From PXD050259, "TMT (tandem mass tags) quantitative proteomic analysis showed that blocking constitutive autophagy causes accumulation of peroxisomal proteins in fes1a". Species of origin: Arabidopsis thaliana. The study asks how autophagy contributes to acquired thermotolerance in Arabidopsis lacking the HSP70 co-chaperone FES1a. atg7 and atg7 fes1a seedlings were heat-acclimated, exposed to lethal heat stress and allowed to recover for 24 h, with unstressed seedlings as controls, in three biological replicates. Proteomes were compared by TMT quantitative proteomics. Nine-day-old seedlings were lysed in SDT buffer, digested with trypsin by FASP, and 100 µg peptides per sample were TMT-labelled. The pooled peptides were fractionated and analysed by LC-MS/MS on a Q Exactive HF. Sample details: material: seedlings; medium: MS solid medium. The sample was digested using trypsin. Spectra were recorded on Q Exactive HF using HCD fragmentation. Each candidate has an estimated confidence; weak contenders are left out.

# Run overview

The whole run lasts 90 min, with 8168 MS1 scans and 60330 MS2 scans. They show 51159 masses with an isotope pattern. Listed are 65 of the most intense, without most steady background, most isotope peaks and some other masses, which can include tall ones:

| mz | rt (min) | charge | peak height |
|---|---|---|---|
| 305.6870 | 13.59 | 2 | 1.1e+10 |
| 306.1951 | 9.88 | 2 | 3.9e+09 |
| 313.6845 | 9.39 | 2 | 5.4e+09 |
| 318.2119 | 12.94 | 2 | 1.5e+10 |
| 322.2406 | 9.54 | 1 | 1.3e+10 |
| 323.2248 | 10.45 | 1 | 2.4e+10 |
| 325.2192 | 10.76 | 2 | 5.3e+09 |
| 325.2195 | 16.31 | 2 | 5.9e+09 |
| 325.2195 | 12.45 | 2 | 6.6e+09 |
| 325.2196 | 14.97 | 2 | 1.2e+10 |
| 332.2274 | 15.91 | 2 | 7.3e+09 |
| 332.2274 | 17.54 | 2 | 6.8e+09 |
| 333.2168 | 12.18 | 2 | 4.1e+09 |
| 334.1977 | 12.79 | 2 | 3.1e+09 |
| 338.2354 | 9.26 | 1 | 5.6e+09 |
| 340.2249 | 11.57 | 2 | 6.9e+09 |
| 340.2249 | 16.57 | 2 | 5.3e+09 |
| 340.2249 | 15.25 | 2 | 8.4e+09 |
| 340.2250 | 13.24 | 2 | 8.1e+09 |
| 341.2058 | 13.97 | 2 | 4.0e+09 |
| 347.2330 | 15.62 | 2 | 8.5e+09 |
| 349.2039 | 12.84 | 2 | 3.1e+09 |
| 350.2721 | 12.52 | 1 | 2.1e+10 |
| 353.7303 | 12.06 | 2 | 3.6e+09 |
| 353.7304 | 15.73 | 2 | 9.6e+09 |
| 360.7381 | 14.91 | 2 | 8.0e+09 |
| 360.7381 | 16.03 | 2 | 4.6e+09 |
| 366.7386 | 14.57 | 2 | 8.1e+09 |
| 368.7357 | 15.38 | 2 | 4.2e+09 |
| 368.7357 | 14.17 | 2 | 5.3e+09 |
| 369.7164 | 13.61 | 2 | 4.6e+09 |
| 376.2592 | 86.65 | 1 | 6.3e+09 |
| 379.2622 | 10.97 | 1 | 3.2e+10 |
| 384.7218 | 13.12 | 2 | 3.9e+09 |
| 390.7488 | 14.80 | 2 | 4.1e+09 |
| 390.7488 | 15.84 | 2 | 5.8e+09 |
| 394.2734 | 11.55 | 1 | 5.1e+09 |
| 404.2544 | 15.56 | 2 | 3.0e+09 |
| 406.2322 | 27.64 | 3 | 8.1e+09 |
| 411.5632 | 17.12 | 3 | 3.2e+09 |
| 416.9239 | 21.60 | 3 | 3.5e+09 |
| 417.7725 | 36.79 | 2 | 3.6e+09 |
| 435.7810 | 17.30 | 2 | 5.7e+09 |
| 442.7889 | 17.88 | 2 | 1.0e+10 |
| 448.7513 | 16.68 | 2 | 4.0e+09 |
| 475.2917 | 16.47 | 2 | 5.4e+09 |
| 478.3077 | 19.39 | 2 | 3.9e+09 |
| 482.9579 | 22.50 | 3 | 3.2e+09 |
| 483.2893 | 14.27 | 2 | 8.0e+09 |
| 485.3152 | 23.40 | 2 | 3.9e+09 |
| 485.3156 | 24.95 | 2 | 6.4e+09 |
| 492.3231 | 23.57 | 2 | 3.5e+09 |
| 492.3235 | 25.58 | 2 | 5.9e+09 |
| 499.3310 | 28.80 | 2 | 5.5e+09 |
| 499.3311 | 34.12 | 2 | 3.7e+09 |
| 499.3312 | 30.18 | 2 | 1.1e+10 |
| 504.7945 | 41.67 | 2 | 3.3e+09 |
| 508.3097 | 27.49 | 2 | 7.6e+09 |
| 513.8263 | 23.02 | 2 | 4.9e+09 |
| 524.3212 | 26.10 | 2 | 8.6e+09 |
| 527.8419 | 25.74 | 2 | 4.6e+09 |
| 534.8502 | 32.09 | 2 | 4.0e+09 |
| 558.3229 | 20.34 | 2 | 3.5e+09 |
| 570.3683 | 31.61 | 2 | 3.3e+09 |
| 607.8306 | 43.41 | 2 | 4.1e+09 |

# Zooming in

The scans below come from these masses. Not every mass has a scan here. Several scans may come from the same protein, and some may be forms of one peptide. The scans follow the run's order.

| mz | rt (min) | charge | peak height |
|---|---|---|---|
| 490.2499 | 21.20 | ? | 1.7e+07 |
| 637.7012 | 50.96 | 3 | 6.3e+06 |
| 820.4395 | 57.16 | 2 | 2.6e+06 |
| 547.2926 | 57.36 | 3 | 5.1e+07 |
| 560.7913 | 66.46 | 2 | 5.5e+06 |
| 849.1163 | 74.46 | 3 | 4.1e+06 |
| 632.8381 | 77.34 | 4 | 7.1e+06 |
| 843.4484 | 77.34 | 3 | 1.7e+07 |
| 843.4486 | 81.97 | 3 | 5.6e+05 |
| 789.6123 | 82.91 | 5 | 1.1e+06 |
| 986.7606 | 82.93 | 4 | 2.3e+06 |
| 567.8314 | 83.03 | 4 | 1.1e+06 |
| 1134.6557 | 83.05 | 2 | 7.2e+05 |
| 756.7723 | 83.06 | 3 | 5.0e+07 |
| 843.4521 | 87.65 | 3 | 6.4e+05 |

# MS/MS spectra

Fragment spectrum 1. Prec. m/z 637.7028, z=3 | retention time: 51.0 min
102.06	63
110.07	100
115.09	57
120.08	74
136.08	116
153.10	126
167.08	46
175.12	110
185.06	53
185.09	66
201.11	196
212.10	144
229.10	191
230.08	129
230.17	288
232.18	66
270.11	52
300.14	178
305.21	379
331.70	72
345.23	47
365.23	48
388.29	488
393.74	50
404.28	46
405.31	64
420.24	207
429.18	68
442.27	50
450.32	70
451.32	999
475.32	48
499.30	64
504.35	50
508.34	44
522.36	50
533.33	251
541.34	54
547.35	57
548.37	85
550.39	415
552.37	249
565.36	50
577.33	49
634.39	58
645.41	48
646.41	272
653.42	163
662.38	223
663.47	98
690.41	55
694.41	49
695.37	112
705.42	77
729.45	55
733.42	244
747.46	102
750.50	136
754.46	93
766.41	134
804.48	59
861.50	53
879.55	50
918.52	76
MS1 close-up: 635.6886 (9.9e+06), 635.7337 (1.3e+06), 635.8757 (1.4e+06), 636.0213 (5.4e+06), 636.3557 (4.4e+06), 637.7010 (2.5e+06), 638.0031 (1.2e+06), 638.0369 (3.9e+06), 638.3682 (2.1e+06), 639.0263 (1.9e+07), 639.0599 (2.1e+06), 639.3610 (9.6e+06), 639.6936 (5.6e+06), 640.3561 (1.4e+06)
Explained peaks:
451.32 y1
550.39 y2
663.47 y3
750.50 y4
879.55 y5
230.08 b2
662.38 b3
331.70 b3++
733.42 b4
634.39 a3
705.42 a4
300.14 internal APM
429.18 internal PMAE
102.06 imm. E
305.21 intact tag
Peptide: DNK(+304.21)APMAESLVK(+304.21) (99%)
From: NADP-dependent glyceraldehyde-3-phosphate dehydrogenase (ALDH11A3, Q1WIQ6)

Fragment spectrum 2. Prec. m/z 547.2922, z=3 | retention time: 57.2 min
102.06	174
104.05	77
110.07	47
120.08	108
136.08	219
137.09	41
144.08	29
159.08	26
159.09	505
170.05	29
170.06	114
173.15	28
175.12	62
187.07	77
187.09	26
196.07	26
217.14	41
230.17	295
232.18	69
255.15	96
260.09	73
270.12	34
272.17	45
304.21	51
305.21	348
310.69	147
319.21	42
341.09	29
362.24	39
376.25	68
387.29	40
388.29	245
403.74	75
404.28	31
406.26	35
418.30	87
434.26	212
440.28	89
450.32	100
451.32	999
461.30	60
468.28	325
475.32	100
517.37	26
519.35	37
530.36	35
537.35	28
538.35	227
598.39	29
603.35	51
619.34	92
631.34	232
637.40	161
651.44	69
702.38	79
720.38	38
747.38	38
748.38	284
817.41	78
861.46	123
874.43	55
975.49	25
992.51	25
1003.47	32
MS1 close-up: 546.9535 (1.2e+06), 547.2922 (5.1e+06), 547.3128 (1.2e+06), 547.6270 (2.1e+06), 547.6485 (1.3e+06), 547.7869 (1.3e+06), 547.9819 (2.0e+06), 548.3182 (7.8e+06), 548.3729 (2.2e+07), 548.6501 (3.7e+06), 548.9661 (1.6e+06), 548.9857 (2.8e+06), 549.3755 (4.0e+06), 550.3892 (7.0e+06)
Explained peaks:
451.32 y1
637.40 y2
468.28 b1
631.34 b2
702.38 b3
817.41 b4
874.43 b5
1003.47 b6
310.69 y2-NH3++
992.51 y6-NH3
440.28 a1
603.35 a2
159.08 internal AD-CO
187.07 internal AD
102.06 imm. E
136.08 imm. Y
159.09 imm. W
305.21 intact tag
Peptide: (+304.21)-YYADGEWK(+304.21) (99%)
From: NADP-dependent glyceraldehyde-3-phosphate dehydrogenase (ALDH11A3, Q1WIQ6)

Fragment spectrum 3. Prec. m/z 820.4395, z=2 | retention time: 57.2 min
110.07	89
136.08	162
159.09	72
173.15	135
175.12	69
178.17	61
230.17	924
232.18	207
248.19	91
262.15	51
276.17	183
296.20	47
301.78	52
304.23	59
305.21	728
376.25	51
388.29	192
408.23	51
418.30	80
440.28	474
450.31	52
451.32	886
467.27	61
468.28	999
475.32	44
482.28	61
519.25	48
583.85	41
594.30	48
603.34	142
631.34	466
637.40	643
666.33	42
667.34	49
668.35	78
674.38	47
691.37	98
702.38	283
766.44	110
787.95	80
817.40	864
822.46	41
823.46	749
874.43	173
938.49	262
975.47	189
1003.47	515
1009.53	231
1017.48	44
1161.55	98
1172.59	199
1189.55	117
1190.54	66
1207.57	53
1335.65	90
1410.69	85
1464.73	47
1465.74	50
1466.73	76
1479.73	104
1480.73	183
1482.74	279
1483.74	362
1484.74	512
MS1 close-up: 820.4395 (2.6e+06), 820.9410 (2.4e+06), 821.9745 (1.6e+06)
Same neutral mass as scan 2, at another charge and at about the same time. Recurring here: that scan's b1, b2, b3, b4, b5, b6, y1 and y2.
Explained peaks:
451.32 y1
637.40 y2
766.44 y3
823.46 y4
938.49 y5
1009.53 y6
1172.59 y7
468.28 b1
631.34 b2
702.38 b3
817.40 b4
874.43 b5
1003.47 b6
1189.55 b7
440.28 a1
603.34 a2
674.38 a3
975.47 a6
1161.55 a7
136.08 imm. Y
159.09 imm. W
305.21 intact tag
Peptide: (+304.21)-YYADGEWK(+304.21) (90%)
From: NADP-dependent glyceraldehyde-3-phosphate dehydrogenase (ALDH11A3, Q1WIQ6)

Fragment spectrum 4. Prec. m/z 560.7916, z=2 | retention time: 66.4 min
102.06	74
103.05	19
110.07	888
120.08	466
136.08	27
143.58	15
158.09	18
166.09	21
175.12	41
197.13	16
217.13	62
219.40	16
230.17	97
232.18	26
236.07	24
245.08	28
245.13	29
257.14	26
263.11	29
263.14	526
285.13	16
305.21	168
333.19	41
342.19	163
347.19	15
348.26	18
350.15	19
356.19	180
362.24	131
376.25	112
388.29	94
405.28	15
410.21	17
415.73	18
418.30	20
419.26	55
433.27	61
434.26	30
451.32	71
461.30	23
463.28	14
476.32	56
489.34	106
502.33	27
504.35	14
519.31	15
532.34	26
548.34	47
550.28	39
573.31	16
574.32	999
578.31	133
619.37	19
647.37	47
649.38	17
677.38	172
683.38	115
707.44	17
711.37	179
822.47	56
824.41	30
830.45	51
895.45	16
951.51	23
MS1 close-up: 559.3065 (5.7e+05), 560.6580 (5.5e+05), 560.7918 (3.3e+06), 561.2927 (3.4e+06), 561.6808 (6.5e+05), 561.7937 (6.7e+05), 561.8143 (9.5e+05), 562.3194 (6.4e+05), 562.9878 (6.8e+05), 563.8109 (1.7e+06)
Explained peaks:
166.09 y1
263.14 y2
410.21 y3
362.24 b1
574.32 b3
711.37 b4
356.19 b4++
245.13 y2-H2O
347.19 b4-H2O++
683.38 a4
257.14 internal HF-CO
285.13 internal HF
350.15 internal PDH
110.07 imm. H
120.08 imm. F
305.21 intact tag
Peptide: (+304.21)-GPDHFPF (85%)
From: NADP-dependent glyceraldehyde-3-phosphate dehydrogenase (ALDH11A3, Q1WIQ6)

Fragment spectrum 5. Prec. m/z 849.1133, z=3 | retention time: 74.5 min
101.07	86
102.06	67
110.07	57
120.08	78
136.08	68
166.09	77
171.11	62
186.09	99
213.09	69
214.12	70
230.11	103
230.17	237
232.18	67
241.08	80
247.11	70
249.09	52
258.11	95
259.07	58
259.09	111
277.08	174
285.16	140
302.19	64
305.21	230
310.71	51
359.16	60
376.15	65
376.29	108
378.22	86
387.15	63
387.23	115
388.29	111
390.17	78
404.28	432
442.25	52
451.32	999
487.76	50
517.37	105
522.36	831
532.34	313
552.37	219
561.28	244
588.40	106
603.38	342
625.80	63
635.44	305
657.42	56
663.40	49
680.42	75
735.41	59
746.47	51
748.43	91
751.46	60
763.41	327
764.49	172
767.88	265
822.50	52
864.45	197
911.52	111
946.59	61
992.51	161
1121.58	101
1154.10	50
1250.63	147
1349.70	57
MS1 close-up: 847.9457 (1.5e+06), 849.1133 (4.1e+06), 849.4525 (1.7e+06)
Explained peaks:
451.32 y1
522.36 y2
635.44 y3
764.49 y4
911.52 y5
404.28 b1
532.34 b2
603.38 b3
763.41 b4
864.45 b5
992.51 b6
746.47 y4-H2O
946.59 y6-CH4SO
376.29 a1
735.41 a4
171.11 internal AV
186.09 internal NA
214.12 internal VN
230.11 internal TQ
241.08 internal EE-H2O
247.11 internal VM(+15.99)
249.09 internal M(+15.99)E-CO
258.11 internal QE
259.07 internal M(+15.99)E-H2O
259.09 internal EE
277.08 internal M(+15.99)E
285.16 internal VNA
359.16 internal TQE
376.15 internal VM(+15.99)E
387.15 internal QEE
390.17 internal M(+15.99)EL
101.07 imm. Q
102.06 imm. E
305.21 intact tag
Peptide: (+304.21)-VQAC(+57.02)TQEEVNAVM(+15.99)ELAK(+304.21) via the M+1 peak (95%)
From: NADP-dependent glyceraldehyde-3-phosphate dehydrogenase (ALDH11A3, Q1WIQ6)

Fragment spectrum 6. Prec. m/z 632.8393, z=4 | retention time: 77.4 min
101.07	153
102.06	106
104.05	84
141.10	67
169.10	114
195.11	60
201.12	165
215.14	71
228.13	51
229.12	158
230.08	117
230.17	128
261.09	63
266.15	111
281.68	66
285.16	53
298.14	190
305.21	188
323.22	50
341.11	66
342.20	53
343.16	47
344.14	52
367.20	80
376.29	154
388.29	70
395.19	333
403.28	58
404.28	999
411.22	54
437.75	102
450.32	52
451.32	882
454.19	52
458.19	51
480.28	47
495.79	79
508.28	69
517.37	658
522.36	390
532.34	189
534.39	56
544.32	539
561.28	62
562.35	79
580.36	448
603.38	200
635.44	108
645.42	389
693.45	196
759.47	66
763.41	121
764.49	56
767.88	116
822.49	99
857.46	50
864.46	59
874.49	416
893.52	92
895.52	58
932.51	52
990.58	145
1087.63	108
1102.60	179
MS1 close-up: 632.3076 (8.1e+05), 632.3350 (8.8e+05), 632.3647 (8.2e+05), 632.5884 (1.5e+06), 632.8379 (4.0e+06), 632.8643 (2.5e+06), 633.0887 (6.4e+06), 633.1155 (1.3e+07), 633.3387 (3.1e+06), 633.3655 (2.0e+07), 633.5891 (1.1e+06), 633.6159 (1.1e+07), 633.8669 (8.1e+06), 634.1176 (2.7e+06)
Explained peaks:
451.32 y1
522.36 y2
635.44 y3
764.49 y4
895.52 y5
404.28 b1
532.34 b2
603.38 b3
763.41 b4
864.46 b5
376.29 a1
285.16 internal VNA
343.16 internal EVN
101.07 imm. Q
102.06 imm. E
104.05 imm. M
305.21 intact tag
Peptide: (+304.21)-VQAC(+57.02)TQEEVNAVMELAK(+304.21) (99%)
From: NADP-dependent glyceraldehyde-3-phosphate dehydrogenase (ALDH11A3, Q1WIQ6)

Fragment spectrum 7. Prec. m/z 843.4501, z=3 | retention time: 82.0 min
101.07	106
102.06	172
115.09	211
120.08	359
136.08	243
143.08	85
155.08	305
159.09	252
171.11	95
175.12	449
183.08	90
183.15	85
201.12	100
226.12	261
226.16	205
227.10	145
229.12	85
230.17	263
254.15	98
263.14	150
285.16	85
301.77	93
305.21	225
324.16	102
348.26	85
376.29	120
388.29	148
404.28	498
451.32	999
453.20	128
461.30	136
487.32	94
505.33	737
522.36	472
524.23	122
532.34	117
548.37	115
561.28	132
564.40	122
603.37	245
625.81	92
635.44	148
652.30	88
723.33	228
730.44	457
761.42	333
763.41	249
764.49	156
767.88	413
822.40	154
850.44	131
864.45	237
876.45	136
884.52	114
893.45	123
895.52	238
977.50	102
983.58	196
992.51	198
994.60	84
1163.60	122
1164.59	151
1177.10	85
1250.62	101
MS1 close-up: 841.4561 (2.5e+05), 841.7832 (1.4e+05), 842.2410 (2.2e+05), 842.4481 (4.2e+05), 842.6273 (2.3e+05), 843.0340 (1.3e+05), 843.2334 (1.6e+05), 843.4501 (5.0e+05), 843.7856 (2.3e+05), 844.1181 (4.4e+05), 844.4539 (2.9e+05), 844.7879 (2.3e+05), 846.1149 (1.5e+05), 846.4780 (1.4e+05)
The same neutral mass as scan 6, at another charge, but 5 min later. Recurring here: scan 6's b3, b4, b5, y1, y2, y3, y4 and y5.
Explained peaks:
451.32 y1
522.36 y2
635.44 y3
764.49 y4
895.52 y5
994.60 y6
404.28 b1
532.34 b2
603.37 b3
763.41 b4
864.45 b5
992.51 b6
505.33 y2-NH3
376.29 a1
285.16 internal VNA
101.07 imm. Q
102.06 imm. E
305.21 intact tag
Peptide: (+304.21)-VQAC(+57.02)TQEEVNAVMELAK(+304.21) (99%)
From: NADP-dependent glyceraldehyde-3-phosphate dehydrogenase (ALDH11A3, Q1WIQ6)

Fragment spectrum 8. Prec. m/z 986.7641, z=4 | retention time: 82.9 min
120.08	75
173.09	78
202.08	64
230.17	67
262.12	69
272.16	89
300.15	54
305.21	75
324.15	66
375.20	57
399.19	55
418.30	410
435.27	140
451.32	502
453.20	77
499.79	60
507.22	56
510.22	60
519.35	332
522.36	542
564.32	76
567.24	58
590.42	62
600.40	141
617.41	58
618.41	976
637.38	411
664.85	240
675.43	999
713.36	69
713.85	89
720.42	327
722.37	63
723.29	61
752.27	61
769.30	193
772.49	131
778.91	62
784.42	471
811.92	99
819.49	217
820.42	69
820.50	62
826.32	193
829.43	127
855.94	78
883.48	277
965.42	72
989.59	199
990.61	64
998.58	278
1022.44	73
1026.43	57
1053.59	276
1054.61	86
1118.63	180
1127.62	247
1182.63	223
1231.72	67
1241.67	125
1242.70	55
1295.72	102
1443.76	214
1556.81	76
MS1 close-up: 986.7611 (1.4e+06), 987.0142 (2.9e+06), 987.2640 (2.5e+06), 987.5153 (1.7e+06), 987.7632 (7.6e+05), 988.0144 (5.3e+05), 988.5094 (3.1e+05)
Explained peaks:
451.32 y1
522.36 y2
637.38 y3
784.42 y4
883.48 y5
1053.59 y7
1182.63 y8
1295.72 y9
418.30 b1
519.35 b2
618.41 b3
675.43 b4
772.49 b5
998.58 b7
1127.62 b8
1241.67 b9
1556.81 b12
720.42 y4-CH4SO
819.49 y5-CH4SO
989.59 y7-CH4SO
1118.63 y8-CH4SO
1231.72 y9-CH4SO
600.40 b3-H2O
590.42 a3
173.09 internal TA
202.08 internal NS
262.12 internal NF
272.16 internal TAV
300.15 internal IEG
324.15 internal PPE
375.20 internal NFI
453.20 internal PPEE
567.24 internal PPEEN
120.08 imm. F
305.21 intact tag
Peptide: (+304.21)-LTVGPPEENSDITAVVSESSANFIEGLVM(+15.99)DAK(+304.21) (98%)
From: NADP-dependent glyceraldehyde-3-phosphate dehydrogenase (ALDH11A3, Q1WIQ6)

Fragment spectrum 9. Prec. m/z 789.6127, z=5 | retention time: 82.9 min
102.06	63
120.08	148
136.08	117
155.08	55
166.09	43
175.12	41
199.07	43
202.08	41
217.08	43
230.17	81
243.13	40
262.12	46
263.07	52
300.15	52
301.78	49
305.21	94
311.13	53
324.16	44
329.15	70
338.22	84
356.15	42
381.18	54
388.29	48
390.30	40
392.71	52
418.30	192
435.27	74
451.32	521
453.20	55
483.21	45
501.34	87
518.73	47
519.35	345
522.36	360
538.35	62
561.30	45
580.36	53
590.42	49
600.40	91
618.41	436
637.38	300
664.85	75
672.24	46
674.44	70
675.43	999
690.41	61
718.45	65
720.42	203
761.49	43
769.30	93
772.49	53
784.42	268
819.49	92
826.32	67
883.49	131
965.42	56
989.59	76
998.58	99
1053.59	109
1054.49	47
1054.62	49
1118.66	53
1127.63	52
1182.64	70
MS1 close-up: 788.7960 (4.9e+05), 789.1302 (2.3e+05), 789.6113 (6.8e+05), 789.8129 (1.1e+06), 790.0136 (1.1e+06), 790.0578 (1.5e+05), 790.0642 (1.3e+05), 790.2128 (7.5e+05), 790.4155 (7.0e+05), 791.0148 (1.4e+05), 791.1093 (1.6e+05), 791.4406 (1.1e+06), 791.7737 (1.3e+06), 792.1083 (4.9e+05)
The same neutral mass as scan 8, in a different charge state and at about the same time. Shared peaks include scan 8's b8, y1, y2, y3, y4, y5, y7 and y8.
Explained peaks:
451.32 y1
522.36 y2
637.38 y3
784.42 y4
392.71 y4++
883.49 y5
1053.59 y7
1182.64 y8
418.30 b1
519.35 b2
618.41 b3
675.43 b4
772.49 b5
998.58 b7
1127.63 b8
720.42 y4-CH4SO
819.49 y5-CH4SO
989.59 y7-CH4SO
501.34 b2-H2O
600.40 b3-H2O
390.30 a1
590.42 a3
155.08 internal GP
199.07 internal SE-H2O
202.08 internal NS
217.08 internal SE
243.13 internal IE
262.12 internal NF
263.07 internal M(+15.99)D
300.15 internal IEG
324.16 internal PPE
356.15 internal PEE
381.18 internal GPPE
453.20 internal PPEE
672.24 internal PEENSD
102.06 imm. E
120.08 imm. F
305.21 intact tag
Peptide: (+304.21)-LTVGPPEENSDITAVVSESSANFIEGLVM(+15.99)DAK(+304.21) (90%)
From: NADP-dependent glyceraldehyde-3-phosphate dehydrogenase (ALDH11A3, Q1WIQ6)

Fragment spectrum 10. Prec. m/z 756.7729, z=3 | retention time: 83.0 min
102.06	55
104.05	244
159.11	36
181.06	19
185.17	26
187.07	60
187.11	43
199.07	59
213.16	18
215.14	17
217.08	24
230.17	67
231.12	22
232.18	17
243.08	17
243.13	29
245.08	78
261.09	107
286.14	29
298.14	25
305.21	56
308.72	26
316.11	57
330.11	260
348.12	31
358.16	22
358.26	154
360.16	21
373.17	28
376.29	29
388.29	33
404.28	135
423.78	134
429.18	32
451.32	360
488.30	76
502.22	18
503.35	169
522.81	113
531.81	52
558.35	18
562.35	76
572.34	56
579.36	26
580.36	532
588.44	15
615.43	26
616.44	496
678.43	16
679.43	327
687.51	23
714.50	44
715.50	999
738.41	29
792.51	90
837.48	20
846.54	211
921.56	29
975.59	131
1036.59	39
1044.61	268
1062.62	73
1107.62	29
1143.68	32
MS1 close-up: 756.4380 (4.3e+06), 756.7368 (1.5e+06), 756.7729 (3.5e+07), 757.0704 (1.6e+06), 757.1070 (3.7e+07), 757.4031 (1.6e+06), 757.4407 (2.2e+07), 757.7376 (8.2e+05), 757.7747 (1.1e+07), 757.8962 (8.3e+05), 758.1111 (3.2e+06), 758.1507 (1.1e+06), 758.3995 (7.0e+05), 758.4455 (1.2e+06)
Explained peaks:
451.32 y1
580.36 y2
679.43 y3
792.51 y4
921.56 y5
1036.59 y6
1107.62 y7
404.28 b1
503.35 b2
616.44 b3
715.50 b4
846.54 b5
975.59 b6
1062.62 b7
562.35 y2-H2O
1044.61 b7-H2O
1143.68 b8-H2O
376.29 a1
588.44 a3
687.51 a4
159.11 internal SV-CO
185.17 internal VL-CO
187.07 internal AD
187.11 internal SV
199.07 internal ES-H2O
213.16 internal VL
215.14 internal EL-CO
217.08 internal ES
231.12 internal VM
243.08 internal ME-H2O
243.13 internal EL
245.08 internal DE
261.09 internal ME
286.14 internal VAD
316.11 internal ADE
330.11 internal MES-H2O
348.12 internal MES
358.16 internal DEL
360.16 internal VME
373.17 internal SVAD
102.06 imm. E
104.05 imm. M
305.21 intact tag
Peptide: (+304.21)-VVLVMESVADELVEK(+304.21) (99%)
From: NADP-dependent glyceraldehyde-3-phosphate dehydrogenase (ALDH11A3, Q1WIQ6)

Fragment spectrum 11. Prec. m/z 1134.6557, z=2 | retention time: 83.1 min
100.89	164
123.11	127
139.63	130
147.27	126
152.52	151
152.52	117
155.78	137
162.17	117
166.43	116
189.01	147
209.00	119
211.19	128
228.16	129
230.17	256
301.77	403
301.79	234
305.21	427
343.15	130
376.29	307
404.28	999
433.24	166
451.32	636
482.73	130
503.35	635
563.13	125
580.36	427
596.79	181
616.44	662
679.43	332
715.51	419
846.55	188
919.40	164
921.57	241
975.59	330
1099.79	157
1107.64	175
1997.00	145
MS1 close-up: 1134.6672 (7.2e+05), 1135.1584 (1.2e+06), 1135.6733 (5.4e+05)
Same neutral mass as scan 10, in a different charge state and at about the same time. Shared peaks include scan 10's b4, b5, b6, y1, y2, y3, y5 and y7.
Explained peaks:
451.32 y1
580.36 y2
679.43 y3
921.57 y5
1107.64 y7
404.28 b1
503.35 b2
616.44 b3
715.51 b4
846.55 b5
975.59 b6
376.29 a1
305.21 intact tag
Peptide: (+304.21)-VVLVMESVADELVEK(+304.21) (99%)
From: NADP-dependent glyceraldehyde-3-phosphate dehydrogenase (ALDH11A3, Q1WIQ6)

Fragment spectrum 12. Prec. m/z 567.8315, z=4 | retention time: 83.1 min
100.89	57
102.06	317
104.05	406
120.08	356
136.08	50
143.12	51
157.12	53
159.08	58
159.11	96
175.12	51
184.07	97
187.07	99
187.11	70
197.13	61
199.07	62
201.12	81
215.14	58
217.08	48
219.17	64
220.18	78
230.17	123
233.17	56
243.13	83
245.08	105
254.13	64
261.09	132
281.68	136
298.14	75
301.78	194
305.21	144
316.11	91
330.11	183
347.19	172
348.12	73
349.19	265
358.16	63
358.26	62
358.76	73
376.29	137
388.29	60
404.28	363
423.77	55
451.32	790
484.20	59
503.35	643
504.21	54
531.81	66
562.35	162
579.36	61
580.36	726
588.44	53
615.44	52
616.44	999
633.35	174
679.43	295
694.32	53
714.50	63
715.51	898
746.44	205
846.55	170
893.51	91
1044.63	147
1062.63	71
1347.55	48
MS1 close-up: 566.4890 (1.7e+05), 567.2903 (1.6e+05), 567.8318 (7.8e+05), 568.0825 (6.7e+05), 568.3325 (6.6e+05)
The same neutral mass as scan 10, at another charge and at about the same time. Shared peaks include scan 10's b1, b2, b3, b4, b5, y1, y2 and y3.
Explained peaks:
451.32 y1
580.36 y2
679.43 y3
404.28 b1
503.35 b2
616.44 b3
715.51 b4
846.55 b5
562.35 y2-H2O
281.68 y2-H2O++
376.29 a1
588.44 a3
159.08 internal AD-CO
159.11 internal SV-CO
187.07 internal AD
187.11 internal SV
199.07 internal ES-H2O
215.14 internal EL-CO
217.08 internal ES
243.13 internal EL
245.08 internal DE
261.09 internal ME
316.11 internal ADE
330.11 internal MES-H2O
348.12 internal MES
358.16 internal DEL
102.06 imm. E
104.05 imm. M
305.21 intact tag
Peptide: (+304.21)-VVLVMESVADELVEK(+304.21) (99%)
From: NADP-dependent glyceraldehyde-3-phosphate dehydrogenase (ALDH11A3, Q1WIQ6)

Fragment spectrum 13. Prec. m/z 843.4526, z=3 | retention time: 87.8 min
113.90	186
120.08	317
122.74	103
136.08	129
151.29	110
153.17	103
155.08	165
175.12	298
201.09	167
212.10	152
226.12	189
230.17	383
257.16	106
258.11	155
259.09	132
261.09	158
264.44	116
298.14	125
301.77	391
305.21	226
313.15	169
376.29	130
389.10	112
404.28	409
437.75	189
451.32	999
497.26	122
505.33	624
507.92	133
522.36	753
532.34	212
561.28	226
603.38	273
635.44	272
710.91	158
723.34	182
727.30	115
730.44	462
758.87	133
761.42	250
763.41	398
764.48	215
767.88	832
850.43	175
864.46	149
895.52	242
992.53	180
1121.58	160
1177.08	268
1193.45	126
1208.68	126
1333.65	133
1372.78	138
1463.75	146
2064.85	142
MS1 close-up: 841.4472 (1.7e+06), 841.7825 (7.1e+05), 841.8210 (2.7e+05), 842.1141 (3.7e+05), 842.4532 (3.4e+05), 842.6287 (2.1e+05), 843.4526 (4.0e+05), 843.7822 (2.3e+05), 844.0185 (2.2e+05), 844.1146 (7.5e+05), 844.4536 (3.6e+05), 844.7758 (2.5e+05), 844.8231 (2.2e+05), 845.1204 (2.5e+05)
Same precursor as scan 7, but 6 min later. Recurring here: scan 7's b3, b4, b5, y1, y2, y3, y4 and y5.
Explained peaks:
451.32 y1
522.36 y2
635.44 y3
764.48 y4
895.52 y5
404.28 b1
532.34 b2
603.38 b3
763.41 b4
864.46 b5
505.33 y2-NH3
376.29 a1
305.21 intact tag
Peptide: (+304.21)-VQAC(+57.02)TQEEVNAVMELAK(+304.21) (99%)
From: NADP-dependent glyceraldehyde-3-phosphate dehydrogenase (ALDH11A3, Q1WIQ6)

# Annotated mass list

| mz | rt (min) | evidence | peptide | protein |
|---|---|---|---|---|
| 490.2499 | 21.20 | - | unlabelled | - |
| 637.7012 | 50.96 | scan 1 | DNK(+304.21)APMAESLVK(+304.21) | ALDH11A3 |
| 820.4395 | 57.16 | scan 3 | (+304.21)-YYADGEWK(+304.21) | ALDH11A3 |
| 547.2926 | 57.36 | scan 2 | (+304.21)-YYADGEWK(+304.21) | ALDH11A3 |
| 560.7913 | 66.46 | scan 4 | (+304.21)-GPDHFPF | ALDH11A3 |
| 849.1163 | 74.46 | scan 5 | (+304.21)-VQAC(+57.02)TQEEVNAVM(+15.99)ELAK(+304.21) via the M+1 peak | ALDH11A3 |
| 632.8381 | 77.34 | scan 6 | (+304.21)-VQAC(+57.02)TQEEVNAVMELAK(+304.21) | ALDH11A3 |
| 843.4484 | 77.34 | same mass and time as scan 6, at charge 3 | (+304.21)-VQAC(+57.02)TQEEVNAVMELAK(+304.21) | ALDH11A3 |
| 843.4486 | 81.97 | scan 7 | (+304.21)-VQAC(+57.02)TQEEVNAVMELAK(+304.21) | ALDH11A3 |
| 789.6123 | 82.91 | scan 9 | (+304.21)-LTVGPPEENSDITAVVSESSANFIEGLVM(+15.99)DAK(+304.21) | ALDH11A3 |
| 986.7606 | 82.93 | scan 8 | (+304.21)-LTVGPPEENSDITAVVSESSANFIEGLVM(+15.99)DAK(+304.21) | ALDH11A3 |
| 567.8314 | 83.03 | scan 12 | (+304.21)-VVLVMESVADELVEK(+304.21) | ALDH11A3 |
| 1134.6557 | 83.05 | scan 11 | (+304.21)-VVLVMESVADELVEK(+304.21) | ALDH11A3 |
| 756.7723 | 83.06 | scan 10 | (+304.21)-VVLVMESVADELVEK(+304.21) | ALDH11A3 |
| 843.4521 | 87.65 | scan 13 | (+304.21)-VQAC(+57.02)TQEEVNAVMELAK(+304.21) | ALDH11A3 |

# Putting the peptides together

- Scans 1, 2, 3, 4, 5, 6, 7, 8, 9, 10, 11, 12 and 13: 6 peptides of NADP-dependent glyceraldehyde-3-phosphate dehydrogenase (ALDH11A3, Q1WIQ6). These scans cover residues 18-25, 47-63, 90-101, 303-317, 325-356 and 452-458 of its 496 residues.